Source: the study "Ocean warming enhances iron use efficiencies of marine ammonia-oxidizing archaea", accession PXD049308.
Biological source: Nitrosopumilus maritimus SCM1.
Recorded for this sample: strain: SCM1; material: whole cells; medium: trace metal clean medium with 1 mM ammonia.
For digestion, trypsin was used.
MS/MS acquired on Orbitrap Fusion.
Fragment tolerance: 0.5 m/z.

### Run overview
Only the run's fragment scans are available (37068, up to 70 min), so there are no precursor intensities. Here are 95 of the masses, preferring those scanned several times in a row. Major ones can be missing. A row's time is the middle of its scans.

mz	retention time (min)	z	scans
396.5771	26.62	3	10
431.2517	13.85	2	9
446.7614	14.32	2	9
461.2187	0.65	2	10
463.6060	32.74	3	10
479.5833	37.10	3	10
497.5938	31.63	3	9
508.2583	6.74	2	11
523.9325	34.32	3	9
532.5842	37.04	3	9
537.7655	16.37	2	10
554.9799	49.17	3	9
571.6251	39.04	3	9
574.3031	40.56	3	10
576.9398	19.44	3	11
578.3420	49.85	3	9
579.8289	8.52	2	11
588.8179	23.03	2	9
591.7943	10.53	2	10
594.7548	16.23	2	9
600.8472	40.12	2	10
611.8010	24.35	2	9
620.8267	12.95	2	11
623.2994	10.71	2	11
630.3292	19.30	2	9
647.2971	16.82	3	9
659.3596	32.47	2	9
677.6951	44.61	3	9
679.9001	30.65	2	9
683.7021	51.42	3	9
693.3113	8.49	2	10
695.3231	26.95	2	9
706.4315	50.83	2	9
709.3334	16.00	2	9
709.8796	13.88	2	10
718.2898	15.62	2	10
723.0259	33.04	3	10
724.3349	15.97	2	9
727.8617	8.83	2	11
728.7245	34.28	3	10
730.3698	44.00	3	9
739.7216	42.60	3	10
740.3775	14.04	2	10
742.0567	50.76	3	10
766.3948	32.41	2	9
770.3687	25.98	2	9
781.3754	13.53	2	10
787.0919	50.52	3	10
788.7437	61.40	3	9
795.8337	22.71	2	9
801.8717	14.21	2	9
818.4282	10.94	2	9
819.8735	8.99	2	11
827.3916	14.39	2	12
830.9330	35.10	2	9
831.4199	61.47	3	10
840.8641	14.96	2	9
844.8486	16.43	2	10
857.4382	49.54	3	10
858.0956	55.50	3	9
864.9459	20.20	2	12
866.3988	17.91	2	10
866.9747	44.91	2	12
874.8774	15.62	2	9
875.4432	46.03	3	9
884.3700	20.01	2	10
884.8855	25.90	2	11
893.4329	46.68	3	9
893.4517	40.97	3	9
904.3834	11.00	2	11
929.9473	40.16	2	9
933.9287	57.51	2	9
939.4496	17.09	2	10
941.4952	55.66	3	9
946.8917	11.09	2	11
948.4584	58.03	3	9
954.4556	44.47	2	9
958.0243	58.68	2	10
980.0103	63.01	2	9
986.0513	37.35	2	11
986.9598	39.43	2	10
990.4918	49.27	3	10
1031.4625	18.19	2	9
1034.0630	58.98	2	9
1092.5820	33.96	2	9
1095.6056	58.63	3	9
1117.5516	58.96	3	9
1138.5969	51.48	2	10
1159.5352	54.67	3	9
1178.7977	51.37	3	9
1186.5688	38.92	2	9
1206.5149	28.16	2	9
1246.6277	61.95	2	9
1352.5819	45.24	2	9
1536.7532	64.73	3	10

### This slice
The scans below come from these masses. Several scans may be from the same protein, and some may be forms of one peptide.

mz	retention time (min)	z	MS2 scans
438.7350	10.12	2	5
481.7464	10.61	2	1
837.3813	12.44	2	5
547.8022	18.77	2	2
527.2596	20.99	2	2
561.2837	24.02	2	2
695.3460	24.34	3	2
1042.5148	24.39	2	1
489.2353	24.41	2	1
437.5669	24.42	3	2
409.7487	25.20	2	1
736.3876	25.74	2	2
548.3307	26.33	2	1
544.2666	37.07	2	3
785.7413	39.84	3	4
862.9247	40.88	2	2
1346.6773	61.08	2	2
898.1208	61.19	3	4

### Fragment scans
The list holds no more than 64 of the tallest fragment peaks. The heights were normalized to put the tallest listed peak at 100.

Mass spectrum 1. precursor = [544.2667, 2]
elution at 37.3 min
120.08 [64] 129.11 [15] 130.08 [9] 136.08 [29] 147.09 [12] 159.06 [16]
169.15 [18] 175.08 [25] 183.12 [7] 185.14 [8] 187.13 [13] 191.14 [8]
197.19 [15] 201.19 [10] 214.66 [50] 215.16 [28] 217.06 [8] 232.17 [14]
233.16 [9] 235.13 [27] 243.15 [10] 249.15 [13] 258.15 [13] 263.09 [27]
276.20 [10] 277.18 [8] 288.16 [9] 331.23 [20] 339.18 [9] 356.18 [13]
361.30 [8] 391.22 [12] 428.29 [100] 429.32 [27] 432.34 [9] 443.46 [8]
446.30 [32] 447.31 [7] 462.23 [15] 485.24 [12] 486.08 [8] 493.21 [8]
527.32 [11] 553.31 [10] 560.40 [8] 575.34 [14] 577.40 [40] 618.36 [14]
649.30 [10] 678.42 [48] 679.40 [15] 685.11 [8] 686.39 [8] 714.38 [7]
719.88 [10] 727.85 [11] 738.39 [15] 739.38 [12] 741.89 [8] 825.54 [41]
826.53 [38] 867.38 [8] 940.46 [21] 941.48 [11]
ID: FDFTMGLTR, secure, 99%
Source protein: Histidine--tRNA ligase (Nmar_0236, A9A304)
Marked peaks: y_1 at 175.08, y_4-H2O²⁺ at 214.66, a_2 at 235.13, y_2-H2O at 258.15, b_2 at 263.09, y_2 at 276.20, y_4 at 446.30, y_4 iso1 at 447.31, b_4-H2O at 493.21, y_5-NH3 at 560.40, y_5 at 577.40, y_6 at 678.42, y_6 iso1 at 679.40, y_7 at 825.54, y_8 at 940.46, y_8 iso1 at 941.48

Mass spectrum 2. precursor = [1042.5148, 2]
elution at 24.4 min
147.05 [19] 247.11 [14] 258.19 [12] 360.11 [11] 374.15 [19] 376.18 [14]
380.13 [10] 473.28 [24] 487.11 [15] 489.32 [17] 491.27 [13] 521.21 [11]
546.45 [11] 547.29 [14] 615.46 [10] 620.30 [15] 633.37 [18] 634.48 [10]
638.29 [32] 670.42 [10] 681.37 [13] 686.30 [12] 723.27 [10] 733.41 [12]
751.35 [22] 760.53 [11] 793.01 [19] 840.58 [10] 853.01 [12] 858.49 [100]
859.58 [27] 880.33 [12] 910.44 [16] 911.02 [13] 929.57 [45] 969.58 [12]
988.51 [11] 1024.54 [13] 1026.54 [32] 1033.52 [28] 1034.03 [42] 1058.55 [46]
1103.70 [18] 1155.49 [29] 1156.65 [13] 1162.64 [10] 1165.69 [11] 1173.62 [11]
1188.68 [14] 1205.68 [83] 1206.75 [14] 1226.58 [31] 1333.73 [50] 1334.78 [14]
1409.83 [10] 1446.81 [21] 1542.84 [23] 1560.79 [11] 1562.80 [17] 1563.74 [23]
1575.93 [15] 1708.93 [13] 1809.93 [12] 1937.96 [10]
ID: TYDEELKFEAPQSGLTQK, secure, 99%
Source protein: Uncharacterized protein (Nmar_1185, A9A5S6)
Marked peaks: y_1 at 147.05, b_2-H2O at 247.11, y_2-NH3 at 258.19, y_3 at 376.18, b_3 at 380.13, y_4 at 489.32, b_4-H2O at 491.27, y_5 at 546.45, y_6-H2O at 615.46, b_5-H2O at 620.30, y_6 at 633.37, b_5 at 638.29, a_6 at 723.27, b_6-H2O at 733.41, b_6 at 751.35, y_8-H2O at 840.58, y_15²⁺ at 853.01, y_8 at 858.49, y_8 iso1 at 859.58, y_16²⁺ at 910.44, y_9 at 929.57, b_17²⁺ at 969.58, b_8 at 1026.54, p-H2O²⁺ at 1033.52, y_10 at 1058.55, b_9 at 1155.49, b_9 iso1 at 1156.65, y_11-NH3 at 1188.68, y_11 at 1205.68, y_11 iso1 at 1206.75, b_10 at 1226.58, y_12 at 1333.73, y_12 iso1 at 1334.78, y_13 at 1446.81, y_14 at 1575.93, b_15 at 1708.93, b_16 at 1809.93, b_17 at 1937.96

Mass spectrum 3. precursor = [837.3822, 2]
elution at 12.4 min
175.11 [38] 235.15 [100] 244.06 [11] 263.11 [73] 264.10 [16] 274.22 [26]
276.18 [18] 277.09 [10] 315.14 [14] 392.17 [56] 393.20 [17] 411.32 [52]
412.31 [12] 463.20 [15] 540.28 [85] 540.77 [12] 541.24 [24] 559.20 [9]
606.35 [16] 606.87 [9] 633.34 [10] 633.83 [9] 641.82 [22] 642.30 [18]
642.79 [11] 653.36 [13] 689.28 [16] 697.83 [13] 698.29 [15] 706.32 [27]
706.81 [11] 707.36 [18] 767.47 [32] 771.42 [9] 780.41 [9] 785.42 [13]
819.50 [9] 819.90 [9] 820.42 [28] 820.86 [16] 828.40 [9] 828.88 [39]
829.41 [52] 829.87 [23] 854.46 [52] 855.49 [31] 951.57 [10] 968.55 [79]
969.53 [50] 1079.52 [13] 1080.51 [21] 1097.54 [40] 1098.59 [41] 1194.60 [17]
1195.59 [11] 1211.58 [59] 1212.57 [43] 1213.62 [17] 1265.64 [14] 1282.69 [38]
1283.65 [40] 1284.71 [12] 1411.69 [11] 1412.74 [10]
ID: DFEANENSNIEHVR, secure, 99%
Source protein: Histidine--tRNA ligase (Nmar_0236, A9A304)
Marked peaks: y_1 at 175.11, a_2 at 235.15, b_2 at 263.11, y_2 at 274.22, b_3 at 392.17, b_3 iso1 at 393.20, y_3 at 411.32, y_3 iso1 at 412.31, b_4 at 463.20, y_4 at 540.28, b_5-H2O at 559.20, y_10²⁺ at 606.35, y_11²⁺ at 641.82, y_5 at 653.36, b_6-NH3 at 689.28, b_6 at 706.32, y_12²⁺ at 706.81, y_6 at 767.47, b_7 at 820.42, p-H2O²⁺ at 828.40, y_7 at 854.46, y_7 iso1 at 855.49, y_8 at 968.55, y_8 iso1 at 969.53, y_9-H2O at 1079.52, y_9-NH3 at 1080.51, y_9 at 1097.54, y_10-NH3 at 1194.60, y_10-NH3 iso1 at 1195.59, y_10 at 1211.58, y_10 iso1 at 1212.57, y_11-NH3 at 1265.64, y_11 at 1282.69, y_12 at 1411.69, y_12 iso1 at 1412.74

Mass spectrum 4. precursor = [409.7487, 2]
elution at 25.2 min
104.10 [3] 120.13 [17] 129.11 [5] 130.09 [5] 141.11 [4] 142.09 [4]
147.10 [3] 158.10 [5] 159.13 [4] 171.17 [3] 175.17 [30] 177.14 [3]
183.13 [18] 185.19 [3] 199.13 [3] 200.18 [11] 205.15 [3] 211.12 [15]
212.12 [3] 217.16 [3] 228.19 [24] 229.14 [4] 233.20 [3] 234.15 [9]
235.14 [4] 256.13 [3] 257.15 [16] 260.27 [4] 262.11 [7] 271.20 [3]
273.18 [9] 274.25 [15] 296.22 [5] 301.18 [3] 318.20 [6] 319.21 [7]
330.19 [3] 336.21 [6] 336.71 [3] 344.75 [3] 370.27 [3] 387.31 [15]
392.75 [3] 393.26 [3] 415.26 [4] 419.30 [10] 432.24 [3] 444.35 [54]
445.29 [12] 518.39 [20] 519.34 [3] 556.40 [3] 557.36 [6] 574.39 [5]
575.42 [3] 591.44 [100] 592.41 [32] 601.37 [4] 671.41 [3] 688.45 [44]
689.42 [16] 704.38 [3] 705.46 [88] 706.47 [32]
ID: INFGIVR, secure, 99%
Source protein: Histidine--tRNA ligase (Nmar_0236, A9A304)
Marked peaks: immonium F at 120.13, y_1-NH3 at 158.10, y_1 at 175.17, a_2 at 200.18, b_2-NH3 at 211.12, b_2 at 228.19, y_2-NH3 at 257.15, y_2 at 274.25, y_3-NH3 at 370.27, y_3 at 387.31, b_4-NH3 at 415.26, b_4 at 432.24, y_4 at 444.35, y_4 iso1 at 445.29, y_5-NH3 at 574.39, y_5 at 591.44, y_5 iso1 at 592.41, y_6-NH3 at 688.45, y_6-NH3 iso1 at 689.42, y_6 at 705.46, y_6 iso1 at 706.47

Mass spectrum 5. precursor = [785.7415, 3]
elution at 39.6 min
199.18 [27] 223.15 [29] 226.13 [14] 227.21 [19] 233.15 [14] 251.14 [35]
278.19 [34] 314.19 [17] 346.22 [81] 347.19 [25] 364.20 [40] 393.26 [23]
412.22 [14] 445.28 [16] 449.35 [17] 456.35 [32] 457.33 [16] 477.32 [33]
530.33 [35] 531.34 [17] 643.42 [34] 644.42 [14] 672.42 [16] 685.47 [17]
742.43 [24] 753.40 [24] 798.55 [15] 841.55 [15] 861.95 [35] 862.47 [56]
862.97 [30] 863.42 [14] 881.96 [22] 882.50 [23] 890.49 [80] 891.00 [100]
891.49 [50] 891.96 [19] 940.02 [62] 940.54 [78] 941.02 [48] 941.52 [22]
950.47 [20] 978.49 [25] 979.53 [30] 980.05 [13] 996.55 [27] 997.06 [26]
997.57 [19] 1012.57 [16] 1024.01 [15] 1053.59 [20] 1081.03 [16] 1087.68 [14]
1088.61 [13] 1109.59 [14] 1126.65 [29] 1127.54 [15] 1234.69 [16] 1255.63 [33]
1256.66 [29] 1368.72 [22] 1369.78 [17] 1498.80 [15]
ID: YSIIVGPQELENGNVVLHDMK, secure, 99%
Source protein: Histidine--tRNA ligase (Nmar_0236, A9A304)
Marked peaks: a_2 at 223.15, b_2-H2O at 233.15, b_2 at 251.14, y_2 at 278.19, b_3-H2O at 346.22, b_3 at 364.20, y_3 at 393.26, a_4 at 449.35, b_4 at 477.32, y_4 at 530.33, y_4 iso1 at 531.34, y_5 at 643.42, y_5 iso1 at 644.42, b_12²⁺ at 672.42, y_6 at 742.43, b_15-H2O²⁺ at 798.55, y_7 at 841.55, y_15²⁺ at 861.95, y_16²⁺ at 890.49, y_17²⁺ at 940.02, y_18²⁺ at 996.55, y_9 at 1012.57, y_20-H2O²⁺ at 1087.68, y_10-NH3 at 1109.59, y_10 at 1126.65, y_10 iso1 at 1127.54, y_11 at 1255.63, y_11 iso1 at 1256.66, y_12 at 1368.72, y_12 iso1 at 1369.78

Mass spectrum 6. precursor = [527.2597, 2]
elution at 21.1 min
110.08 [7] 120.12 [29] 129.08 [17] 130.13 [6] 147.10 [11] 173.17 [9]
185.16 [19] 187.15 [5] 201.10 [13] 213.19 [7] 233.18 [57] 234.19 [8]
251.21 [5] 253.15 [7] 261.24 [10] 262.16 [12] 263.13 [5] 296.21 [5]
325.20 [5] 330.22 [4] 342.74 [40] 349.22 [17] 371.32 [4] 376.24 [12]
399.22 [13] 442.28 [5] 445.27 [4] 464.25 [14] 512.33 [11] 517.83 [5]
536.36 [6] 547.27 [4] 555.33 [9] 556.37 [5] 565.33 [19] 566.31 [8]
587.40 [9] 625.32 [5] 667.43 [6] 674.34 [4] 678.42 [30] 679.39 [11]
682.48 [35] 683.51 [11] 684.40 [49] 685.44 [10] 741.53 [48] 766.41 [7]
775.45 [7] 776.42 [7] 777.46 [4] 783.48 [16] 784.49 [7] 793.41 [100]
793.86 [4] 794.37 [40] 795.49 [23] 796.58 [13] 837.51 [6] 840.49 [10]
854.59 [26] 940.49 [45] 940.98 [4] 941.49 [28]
ID: IFDITDSDK, secure, 99%
Source protein: Histidine--tRNA ligase (Nmar_0236, A9A304)
Marked peaks: immonium F at 120.12, y_1-H2O at 129.08, y_1 at 147.10, a_2 at 233.18, b_2 at 261.24, y_2 at 262.16, y_3 at 349.22, b_3 at 376.24, y_4 at 464.25, y_5-H2O at 547.27, y_5 at 565.33, y_5 iso1 at 566.31, y_6 at 678.42, y_6 iso1 at 679.39, y_7-NH3 at 776.42, y_7-NH3 iso1 at 777.46, y_7 at 793.41, y_8 at 940.49

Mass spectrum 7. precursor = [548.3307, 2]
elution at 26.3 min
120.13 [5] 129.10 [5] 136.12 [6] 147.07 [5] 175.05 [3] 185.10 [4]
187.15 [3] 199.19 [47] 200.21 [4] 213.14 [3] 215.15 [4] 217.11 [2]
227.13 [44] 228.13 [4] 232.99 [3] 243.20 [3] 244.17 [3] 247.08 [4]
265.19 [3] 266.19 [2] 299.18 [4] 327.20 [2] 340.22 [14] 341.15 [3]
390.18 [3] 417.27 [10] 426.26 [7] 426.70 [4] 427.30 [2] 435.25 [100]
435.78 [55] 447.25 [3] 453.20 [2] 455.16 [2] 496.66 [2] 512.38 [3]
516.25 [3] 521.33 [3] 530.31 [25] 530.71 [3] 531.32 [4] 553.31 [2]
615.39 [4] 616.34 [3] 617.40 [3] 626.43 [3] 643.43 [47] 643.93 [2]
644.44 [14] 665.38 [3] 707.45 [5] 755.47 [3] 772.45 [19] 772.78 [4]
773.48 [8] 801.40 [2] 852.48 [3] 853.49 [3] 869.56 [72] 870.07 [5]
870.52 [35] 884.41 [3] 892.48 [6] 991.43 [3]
ID: IIPEILQNR, secure, 99%
Source protein: Histidine--tRNA ligase (Nmar_0236, A9A304)
Marked peaks: a_2 at 199.19, b_2 at 227.13, y_3 at 417.27, y_7²⁺ or b_4-H2O at 435.25, y_4-H2O at 512.38, y_4 at 530.31, y_5-NH3 at 626.43, y_5 at 643.43, y_6-NH3 at 755.47, y_6 at 772.45, y_7-NH3 at 852.48, y_7 at 869.56

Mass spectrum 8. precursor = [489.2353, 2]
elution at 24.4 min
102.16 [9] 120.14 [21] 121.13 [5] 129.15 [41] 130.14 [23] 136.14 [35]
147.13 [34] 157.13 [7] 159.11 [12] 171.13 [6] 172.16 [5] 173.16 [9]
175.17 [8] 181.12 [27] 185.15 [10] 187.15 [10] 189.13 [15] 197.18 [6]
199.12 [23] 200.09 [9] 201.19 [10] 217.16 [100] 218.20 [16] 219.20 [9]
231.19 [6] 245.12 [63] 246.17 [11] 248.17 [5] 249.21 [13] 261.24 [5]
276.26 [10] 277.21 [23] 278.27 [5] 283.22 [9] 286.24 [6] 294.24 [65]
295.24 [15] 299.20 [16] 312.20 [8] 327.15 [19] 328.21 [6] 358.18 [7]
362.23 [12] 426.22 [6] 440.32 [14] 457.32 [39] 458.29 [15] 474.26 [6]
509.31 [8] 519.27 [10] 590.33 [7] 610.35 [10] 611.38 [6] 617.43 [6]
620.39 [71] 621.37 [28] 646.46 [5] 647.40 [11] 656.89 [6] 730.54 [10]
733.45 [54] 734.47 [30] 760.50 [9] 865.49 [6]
ID: DEIYYFK, secure, 99%
Source protein: Histidine--tRNA ligase (Nmar_0236, A9A304)
Marked peaks: immonium F at 120.14, y_1-H2O at 129.15, immonium Y at 136.14, y_1 at 147.13, a_2 at 217.16, b_2 at 245.12, y_2-H2O at 276.26, y_2-NH3 at 277.21, y_2 at 294.24, b_3 at 358.18, y_3-NH3 at 440.32, y_3 at 457.32, y_3 iso1 at 458.29, y_4 at 620.39, y_4 iso1 at 621.37, y_5 at 733.45, y_5 iso1 at 734.47

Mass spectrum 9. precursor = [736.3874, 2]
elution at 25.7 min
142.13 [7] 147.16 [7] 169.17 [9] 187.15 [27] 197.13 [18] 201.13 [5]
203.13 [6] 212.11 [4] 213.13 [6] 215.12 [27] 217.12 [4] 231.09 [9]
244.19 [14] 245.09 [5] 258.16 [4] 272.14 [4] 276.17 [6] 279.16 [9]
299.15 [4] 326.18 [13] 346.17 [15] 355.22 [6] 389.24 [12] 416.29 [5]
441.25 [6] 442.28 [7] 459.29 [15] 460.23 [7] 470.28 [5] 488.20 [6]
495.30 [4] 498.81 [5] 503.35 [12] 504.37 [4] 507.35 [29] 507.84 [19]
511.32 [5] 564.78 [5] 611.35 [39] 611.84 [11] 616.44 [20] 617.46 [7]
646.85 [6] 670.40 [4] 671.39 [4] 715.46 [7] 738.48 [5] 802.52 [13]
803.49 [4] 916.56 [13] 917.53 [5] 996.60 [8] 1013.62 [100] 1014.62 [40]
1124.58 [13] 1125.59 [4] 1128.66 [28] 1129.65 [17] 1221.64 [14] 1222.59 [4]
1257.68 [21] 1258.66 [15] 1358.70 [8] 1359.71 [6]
ID: LTEDPNSVLNLEK, secure, 99%
Source protein: Histidine--tRNA ligase (Nmar_0236, A9A304)
Marked peaks: y_1 at 147.16, a_2 at 187.15, b_2-H2O at 197.13, b_2 at 215.12, y_2-H2O at 258.16, y_2 at 276.17, b_3-H2O at 326.18, y_3 at 389.24, b_4-H2O at 441.25, b_4-NH3 at 442.28, b_4 at 459.29, y_4 at 503.35, y_4 iso1 at 504.37, y_9²⁺ at 507.35, y_10²⁺ at 564.78, y_5 at 616.44, y_5 iso1 at 617.46, b_6 at 670.40, y_6 at 715.46, y_7 at 802.52, y_7 iso1 at 803.49, y_8 at 916.56, y_8 iso1 at 917.53, y_9-NH3 at 996.60, y_9 at 1013.62, y_9 iso1 at 1014.62, y_10 at 1128.66, y_10 iso1 at 1129.65, y_11 at 1257.68, y_11 iso1 at 1258.66, y_12 at 1358.70, y_12 iso1 at 1359.71

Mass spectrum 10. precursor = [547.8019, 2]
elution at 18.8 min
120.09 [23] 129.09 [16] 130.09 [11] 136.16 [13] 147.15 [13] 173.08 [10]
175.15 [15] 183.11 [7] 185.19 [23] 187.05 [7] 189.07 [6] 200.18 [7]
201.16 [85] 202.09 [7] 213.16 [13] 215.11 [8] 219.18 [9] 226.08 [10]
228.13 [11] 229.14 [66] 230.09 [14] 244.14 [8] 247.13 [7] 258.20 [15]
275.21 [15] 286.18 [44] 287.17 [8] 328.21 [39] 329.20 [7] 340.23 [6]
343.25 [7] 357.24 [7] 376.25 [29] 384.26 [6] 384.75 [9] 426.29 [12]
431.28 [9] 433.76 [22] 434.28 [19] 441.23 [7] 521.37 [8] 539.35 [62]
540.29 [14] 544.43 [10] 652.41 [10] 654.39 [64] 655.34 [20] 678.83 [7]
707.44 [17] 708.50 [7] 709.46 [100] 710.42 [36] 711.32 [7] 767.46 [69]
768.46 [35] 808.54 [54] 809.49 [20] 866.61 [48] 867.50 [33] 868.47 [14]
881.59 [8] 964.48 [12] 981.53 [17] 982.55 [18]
ID: DIVIDINHR, secure, 99%
Source protein: Histidine--tRNA ligase (Nmar_0236, A9A304)
Marked peaks: y_1 at 175.15, a_2 at 201.16, b_2 at 229.14, b_3 at 328.21, y_6²⁺ at 384.26, y_3 at 426.29, y_7²⁺ at 433.76, b_4 at 441.23, y_4-H2O at 521.37, y_4 at 539.35, y_4 iso1 at 540.29, y_5 at 654.39, y_5 iso1 at 655.34, y_6 at 767.46, y_6 iso1 at 768.46, y_7 at 866.61, y_7 iso1 at 867.50

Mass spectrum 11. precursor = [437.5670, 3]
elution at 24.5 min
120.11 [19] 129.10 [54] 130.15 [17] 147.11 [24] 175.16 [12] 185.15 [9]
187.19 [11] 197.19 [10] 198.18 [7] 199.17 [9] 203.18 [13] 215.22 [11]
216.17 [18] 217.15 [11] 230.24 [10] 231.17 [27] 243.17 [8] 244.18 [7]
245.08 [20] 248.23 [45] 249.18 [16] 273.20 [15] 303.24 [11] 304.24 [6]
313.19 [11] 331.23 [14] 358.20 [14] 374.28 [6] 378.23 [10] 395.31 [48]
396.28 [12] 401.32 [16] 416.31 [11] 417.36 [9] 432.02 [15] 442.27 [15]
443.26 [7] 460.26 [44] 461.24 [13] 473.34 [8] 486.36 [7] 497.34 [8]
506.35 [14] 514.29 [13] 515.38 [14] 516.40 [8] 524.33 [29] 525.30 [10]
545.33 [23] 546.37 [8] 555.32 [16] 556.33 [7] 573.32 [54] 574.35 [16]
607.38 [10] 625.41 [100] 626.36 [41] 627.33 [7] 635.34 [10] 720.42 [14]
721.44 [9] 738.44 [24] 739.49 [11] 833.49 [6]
ID: SKDEILTEFTK, secure, 99%
Source protein: Histidine--tRNA ligase (Nmar_0236, A9A304)
Marked peaks: immonium F at 120.11, y_1-H2O at 129.10, y_1 at 147.11, b_2-NH3 at 199.17, b_2 at 216.17, y_2-H2O at 230.24, y_2 at 248.23, a_3 at 303.24, y_5²⁺ or b_3-H2O at 313.19, b_3 at 331.23, y_3-NH3 at 378.23, y_3 at 395.31, y_3 iso1 at 396.28, b_4-H2O at 442.27, b_4 at 460.26, b_4 iso1 at 461.24, y_4-H2O at 506.35, y_4 at 524.33, y_4 iso1 at 525.30, b_5-H2O at 555.32, b_5 at 573.32, b_5 iso1 at 574.35, y_5 at 625.41, y_5 iso1 at 626.36, y_6 at 738.44, y_6 iso1 at 739.49, y_7-H2O at 833.49

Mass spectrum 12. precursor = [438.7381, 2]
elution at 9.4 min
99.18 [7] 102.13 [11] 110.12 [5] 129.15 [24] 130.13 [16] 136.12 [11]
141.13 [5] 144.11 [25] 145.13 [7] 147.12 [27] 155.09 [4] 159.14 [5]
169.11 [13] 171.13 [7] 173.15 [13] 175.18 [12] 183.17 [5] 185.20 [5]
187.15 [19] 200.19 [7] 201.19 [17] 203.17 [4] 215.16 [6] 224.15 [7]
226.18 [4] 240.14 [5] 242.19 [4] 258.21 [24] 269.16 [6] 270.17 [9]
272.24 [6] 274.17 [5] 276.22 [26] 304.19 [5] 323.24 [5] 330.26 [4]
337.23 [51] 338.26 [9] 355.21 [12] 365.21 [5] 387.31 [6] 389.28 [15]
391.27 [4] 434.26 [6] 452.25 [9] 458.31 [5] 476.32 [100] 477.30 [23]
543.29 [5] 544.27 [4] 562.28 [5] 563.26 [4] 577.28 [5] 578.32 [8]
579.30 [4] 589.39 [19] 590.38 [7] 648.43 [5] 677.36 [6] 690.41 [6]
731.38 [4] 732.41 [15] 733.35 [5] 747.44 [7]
ID: EGTISLEK, secure, 99%
Source protein: Histidine--tRNA ligase (Nmar_0236, A9A304)
Marked peaks: a_1 at 102.13, y_1-H2O at 129.15, y_1 at 147.12, a_2 at 159.14, b_2-H2O at 169.11, b_2 at 187.15, y_2-H2O at 258.21, b_3-H2O at 270.17, y_2 at 276.22, y_3 at 389.28, y_4-H2O at 458.31, y_4 at 476.32, y_4 iso1 at 477.30, y_5 at 589.39, y_5 iso1 at 590.38, y_6 at 690.41, y_7 at 747.44

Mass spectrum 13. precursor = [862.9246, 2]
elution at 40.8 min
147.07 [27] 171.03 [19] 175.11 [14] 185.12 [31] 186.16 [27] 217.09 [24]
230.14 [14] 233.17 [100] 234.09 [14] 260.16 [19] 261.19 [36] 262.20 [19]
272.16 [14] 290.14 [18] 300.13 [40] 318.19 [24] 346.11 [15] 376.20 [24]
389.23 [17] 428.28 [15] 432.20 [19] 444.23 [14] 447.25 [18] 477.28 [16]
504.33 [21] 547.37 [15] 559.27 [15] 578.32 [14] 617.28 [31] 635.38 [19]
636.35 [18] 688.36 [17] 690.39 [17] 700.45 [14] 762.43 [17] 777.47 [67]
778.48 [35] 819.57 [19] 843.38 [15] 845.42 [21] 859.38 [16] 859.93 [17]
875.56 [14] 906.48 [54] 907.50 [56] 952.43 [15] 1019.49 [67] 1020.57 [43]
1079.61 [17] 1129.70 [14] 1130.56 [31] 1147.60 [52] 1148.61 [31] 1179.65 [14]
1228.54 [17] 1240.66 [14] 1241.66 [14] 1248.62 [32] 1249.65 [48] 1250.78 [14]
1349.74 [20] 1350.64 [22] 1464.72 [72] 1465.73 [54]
ID: IFDTTQLESWDELK, secure, 99%
Source protein: Histidine--tRNA ligase (Nmar_0236, A9A304)
Marked peaks: y_1 at 147.07, a_2 at 233.17, y_2 at 260.16, b_2 at 261.19, b_3 at 376.20, y_3 at 389.23, b_4 at 477.28, y_4 at 504.33, b_5 at 578.32, b_6-H2O at 688.36, y_5 at 690.39, y_6 at 777.47, y_6 iso1 at 778.48, b_7 at 819.57, y_7 at 906.48, y_8 at 1019.49, y_8 iso1 at 1020.57, y_9-NH3 at 1130.56, y_9 at 1147.60, y_9 iso1 at 1148.61, y_10 at 1248.62, y_11 at 1349.74, y_12 at 1464.72

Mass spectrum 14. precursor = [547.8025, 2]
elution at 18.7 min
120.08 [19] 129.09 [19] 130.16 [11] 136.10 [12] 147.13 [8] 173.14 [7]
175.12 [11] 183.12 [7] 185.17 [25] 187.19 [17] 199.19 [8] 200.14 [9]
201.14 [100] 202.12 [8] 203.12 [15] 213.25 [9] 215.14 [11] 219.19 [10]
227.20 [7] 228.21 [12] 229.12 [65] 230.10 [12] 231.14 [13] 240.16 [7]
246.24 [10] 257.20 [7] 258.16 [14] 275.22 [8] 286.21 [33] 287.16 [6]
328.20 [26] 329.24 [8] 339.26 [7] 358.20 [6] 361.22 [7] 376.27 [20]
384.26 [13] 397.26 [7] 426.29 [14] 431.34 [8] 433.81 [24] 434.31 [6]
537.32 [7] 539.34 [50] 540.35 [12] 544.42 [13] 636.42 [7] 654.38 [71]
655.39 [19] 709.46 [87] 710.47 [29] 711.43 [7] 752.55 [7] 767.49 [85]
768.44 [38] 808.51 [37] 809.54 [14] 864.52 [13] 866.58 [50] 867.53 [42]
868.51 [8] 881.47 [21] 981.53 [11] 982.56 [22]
Same precursor as scan 10 and at about the same time. The peaks in common include scan 10's y_1, y_3, y_4, y_5, y_6, y_6²⁺, y_7 and y_7²⁺.
ID: DIVIDINHR, secure, 99%
Source protein: Histidine--tRNA ligase (Nmar_0236, A9A304)
Marked peaks: y_1 at 175.12, a_2 at 201.14, b_2 at 229.12, b_3 at 328.20, y_6²⁺ at 384.26, y_3 at 426.29, y_7²⁺ at 433.81, y_4 at 539.34, y_4 iso1 at 540.35, y_5-H2O at 636.42, y_5 at 654.38, y_5 iso1 at 655.39, y_6 at 767.49, y_6 iso1 at 768.44, y_7 at 866.58

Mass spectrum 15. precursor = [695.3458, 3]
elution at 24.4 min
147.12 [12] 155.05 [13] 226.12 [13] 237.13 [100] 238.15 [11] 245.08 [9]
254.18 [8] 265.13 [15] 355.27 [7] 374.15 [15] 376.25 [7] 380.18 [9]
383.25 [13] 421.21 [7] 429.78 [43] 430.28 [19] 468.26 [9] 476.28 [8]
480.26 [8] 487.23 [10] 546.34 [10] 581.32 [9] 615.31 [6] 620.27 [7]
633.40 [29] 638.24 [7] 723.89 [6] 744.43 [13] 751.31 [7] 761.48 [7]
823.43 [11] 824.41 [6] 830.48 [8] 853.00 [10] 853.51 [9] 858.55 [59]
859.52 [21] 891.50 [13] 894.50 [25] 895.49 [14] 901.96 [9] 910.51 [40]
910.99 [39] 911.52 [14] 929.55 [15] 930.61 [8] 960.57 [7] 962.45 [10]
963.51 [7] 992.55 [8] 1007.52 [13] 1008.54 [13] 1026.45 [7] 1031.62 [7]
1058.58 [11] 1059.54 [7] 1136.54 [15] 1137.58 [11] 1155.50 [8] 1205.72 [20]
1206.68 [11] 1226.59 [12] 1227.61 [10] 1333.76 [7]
Same neutral mass as scan 2, at another charge and at about the same time. Recurring here: scan 2's y_6, y_8, y_9, y_10, y_11, y_12, y_15²⁺ and y_16²⁺.
ID: TYDEELKFEAPQSGLTQK, secure, 99%
Source protein: Uncharacterized protein (Nmar_1185, A9A5S6)
Marked peaks: y_1 at 147.12, a_2 at 237.13, b_2 at 265.13, y_3 at 376.25, b_3 at 380.18, y_8²⁺ at 429.78, y_5 at 546.34, y_6-H2O at 615.31, b_5-H2O at 620.27, y_6 at 633.40, b_5 at 638.24, y_13²⁺ at 723.89, y_7-NH3 at 744.43, b_6 at 751.31, y_7 at 761.48, y_15²⁺ at 853.00, y_8 at 858.55, y_8 iso1 at 859.52, y_16²⁺ at 910.51, y_9 at 929.55, y_9 iso1 at 930.61, b_17-H2O²⁺ at 960.57, b_8 at 1026.45, y_10 at 1058.58, y_10 iso1 at 1059.54, b_9 at 1155.50, y_11 at 1205.72, y_11 iso1 at 1206.68, b_10 at 1226.59, b_10 iso1 at 1227.61, y_12 at 1333.76

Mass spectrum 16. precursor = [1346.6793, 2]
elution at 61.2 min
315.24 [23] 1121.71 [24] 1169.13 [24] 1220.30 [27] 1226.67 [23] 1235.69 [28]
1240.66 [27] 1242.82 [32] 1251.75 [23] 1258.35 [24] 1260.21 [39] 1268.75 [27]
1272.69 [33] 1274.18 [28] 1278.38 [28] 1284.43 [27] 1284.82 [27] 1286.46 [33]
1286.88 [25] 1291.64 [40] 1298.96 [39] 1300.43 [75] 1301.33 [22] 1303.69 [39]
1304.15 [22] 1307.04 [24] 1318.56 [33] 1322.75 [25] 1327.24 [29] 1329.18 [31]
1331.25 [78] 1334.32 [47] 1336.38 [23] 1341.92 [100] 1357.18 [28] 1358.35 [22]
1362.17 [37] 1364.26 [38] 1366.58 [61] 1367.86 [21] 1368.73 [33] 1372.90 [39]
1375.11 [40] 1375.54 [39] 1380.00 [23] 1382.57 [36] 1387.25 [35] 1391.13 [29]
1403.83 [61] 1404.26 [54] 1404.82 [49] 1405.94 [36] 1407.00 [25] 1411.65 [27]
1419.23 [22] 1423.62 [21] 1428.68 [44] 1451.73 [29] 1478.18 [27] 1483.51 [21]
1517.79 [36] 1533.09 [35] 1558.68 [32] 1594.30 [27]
ID: LSNLYGFSFMEPSVLESLSTLETK, uncertain, 60%
Source protein: Histidine--tRNA ligase (Nmar_0236, A9A304), if the peptide is right
Marked peaks: b_3 at 315.24, y_13 at 1403.83, y_14 at 1533.09

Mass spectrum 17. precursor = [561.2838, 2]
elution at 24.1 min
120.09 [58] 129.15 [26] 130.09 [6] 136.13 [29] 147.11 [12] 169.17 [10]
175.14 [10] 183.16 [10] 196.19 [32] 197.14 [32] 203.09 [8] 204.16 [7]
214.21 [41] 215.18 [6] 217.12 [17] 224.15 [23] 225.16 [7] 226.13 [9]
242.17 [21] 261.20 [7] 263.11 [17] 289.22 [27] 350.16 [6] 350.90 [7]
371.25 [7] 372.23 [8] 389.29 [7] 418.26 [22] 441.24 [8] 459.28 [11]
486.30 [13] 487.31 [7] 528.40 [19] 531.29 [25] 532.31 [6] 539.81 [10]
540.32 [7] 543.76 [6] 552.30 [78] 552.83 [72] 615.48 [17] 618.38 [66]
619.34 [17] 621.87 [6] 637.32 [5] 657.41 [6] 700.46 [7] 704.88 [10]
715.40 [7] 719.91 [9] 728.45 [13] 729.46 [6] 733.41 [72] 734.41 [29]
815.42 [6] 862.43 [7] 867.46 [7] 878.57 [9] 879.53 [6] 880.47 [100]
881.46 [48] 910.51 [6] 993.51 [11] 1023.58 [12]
ID: QLFDSLENR, secure, 99%
Source protein: Histidine--tRNA ligase (Nmar_0236, A9A304)
Marked peaks: immonium F at 120.09, y_1 at 175.14, a_2 at 214.21, b_2-H2O at 224.15, b_2 at 242.17, y_2 at 289.22, b_3-H2O at 371.25, b_3-NH3 at 372.23, b_3 at 389.29, y_3 at 418.26, b_4-H2O at 486.30, y_4 at 531.29, y_4 iso1 at 532.31, p-H2O²⁺ at 552.30, y_5 at 618.38, y_5 iso1 at 619.34, y_6-H2O at 715.40, y_6 at 733.41, y_6 iso1 at 734.41, b_7-H2O at 815.42, y_7-H2O at 862.43, y_7 at 880.47, y_7 iso1 at 881.46, y_8 at 993.51

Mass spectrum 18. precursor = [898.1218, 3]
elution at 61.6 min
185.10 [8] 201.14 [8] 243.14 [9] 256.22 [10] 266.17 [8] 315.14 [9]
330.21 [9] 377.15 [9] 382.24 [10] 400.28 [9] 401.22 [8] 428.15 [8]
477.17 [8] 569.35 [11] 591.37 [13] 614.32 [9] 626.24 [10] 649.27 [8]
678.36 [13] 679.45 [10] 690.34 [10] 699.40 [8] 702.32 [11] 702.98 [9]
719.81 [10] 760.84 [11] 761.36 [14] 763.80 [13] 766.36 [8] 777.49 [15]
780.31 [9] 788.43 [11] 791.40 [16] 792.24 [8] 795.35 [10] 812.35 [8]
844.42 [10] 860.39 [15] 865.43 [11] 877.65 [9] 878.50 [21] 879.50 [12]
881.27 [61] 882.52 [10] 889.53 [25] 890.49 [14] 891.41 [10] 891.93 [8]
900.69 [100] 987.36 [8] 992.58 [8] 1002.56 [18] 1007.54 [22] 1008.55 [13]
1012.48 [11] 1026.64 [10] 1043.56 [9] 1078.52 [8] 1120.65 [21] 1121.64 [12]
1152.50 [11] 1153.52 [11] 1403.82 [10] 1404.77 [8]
ID: LSNLYGFSFMEPSVLESLSTLETK, secure, 99%
Source protein: Histidine--tRNA ligase (Nmar_0236, A9A304)
Marked peaks: b_2 at 201.14, b_3 at 315.14, y_3 at 377.15, a_4 at 400.28, b_4 at 428.15, y_5 or b_5 at 591.37, y_6 at 678.36, y_13²⁺ at 702.32, y_7 at 791.40, y_7 iso1 at 792.24, b_7 at 795.35, b_8-NH3 at 865.43, y_8 at 878.50, y_8 iso1 at 879.50, p-H2O³⁺ at 891.93, y_9 at 1007.54, y_9 iso1 at 1008.55, b_9-NH3 at 1012.48, y_10 at 1120.65, y_10 iso1 at 1121.64, y_13 at 1403.82, y_13 iso1 at 1404.77

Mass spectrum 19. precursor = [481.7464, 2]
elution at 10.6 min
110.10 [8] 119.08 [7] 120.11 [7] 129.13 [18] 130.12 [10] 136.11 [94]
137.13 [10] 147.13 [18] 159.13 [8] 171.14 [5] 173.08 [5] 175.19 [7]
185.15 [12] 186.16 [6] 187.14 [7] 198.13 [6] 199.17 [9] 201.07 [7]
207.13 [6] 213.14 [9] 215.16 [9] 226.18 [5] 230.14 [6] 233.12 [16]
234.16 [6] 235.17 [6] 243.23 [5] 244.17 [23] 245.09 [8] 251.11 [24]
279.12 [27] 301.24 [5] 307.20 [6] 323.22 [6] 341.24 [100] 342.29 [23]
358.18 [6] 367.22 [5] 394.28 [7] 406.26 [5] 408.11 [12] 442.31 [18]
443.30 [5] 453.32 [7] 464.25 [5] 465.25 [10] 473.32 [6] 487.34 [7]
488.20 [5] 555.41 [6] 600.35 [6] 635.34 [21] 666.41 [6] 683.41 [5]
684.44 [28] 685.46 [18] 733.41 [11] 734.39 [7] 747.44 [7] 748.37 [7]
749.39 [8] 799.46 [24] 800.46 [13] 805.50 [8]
ID: YDELTPPK, secure, 99%
Source protein: Uncharacterized protein (Nmar_1185, A9A5S6)
Marked peaks: y_1-H2O at 129.13, y_1 at 147.13, y_2-H2O at 226.18, y_2 at 244.17, a_2 at 251.11, b_2 at 279.12, y_3-H2O at 323.22, y_3 at 341.24, b_3 at 408.11, y_4 at 442.31, y_4 iso1 at 443.30, y_5 at 555.41, y_6-H2O at 666.41, y_6 at 684.44, y_7 at 799.46, y_7 iso1 at 800.46

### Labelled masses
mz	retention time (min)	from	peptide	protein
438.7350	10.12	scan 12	EGTISLEK	Histidine--tRNA ligase (A9A304)
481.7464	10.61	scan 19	YDELTPPK	Uncharacterized protein (A9A5S6)
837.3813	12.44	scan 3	DFEANENSNIEHVR	Histidine--tRNA ligase (A9A304)
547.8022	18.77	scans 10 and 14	DIVIDINHR	Histidine--tRNA ligase (A9A304)
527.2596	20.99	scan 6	IFDITDSDK	Histidine--tRNA ligase (A9A304)
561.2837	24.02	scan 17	QLFDSLENR	Histidine--tRNA ligase (A9A304)
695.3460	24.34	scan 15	TYDEELKFEAPQSGLTQK	Uncharacterized protein (A9A5S6)
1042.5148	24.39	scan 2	TYDEELKFEAPQSGLTQK	Uncharacterized protein (A9A5S6)
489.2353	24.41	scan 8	DEIYYFK	Histidine--tRNA ligase (A9A304)
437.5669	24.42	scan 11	SKDEILTEFTK	Histidine--tRNA ligase (A9A304)
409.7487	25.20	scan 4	INFGIVR	Histidine--tRNA ligase (A9A304)
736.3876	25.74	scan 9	LTEDPNSVLNLEK	Histidine--tRNA ligase (A9A304)
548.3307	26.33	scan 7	IIPEILQNR	Histidine--tRNA ligase (A9A304)
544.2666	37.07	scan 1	FDFTMGLTR	Histidine--tRNA ligase (A9A304)
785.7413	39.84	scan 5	YSIIVGPQELENGNVVLHDMK	Histidine--tRNA ligase (A9A304)
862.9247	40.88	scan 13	IFDTTQLESWDELK	Histidine--tRNA ligase (A9A304)
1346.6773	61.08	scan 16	LSNLYGFSFMEPSVLESLSTLETK (uncertain)	Histidine--tRNA ligase (A9A304), if the peptide is right
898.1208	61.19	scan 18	LSNLYGFSFMEPSVLESLSTLETK	Histidine--tRNA ligase (A9A304)

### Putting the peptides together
- Scans 1, 3, 4, 5, 6, 7, 8, 9, 10, 11, 12, 13, 14, 17 and 18: 14 peptides of Histidine--tRNA ligase (Nmar_0236, A9A304). These scans cover residues 9-22, 28-51, 58-64, 75-83, 151-159, 169-177, 192-202, 229-251, 258-264, 325-333, 382-402 and 406-426 of its 427 residues. Scan 16 may belong here too.
- Scans 2, 15 and 19: 2 peptides of Uncharacterized protein (Nmar_1185, A9A5S6). These scans cover residues 92-99 and 166-183 of its 231 residues.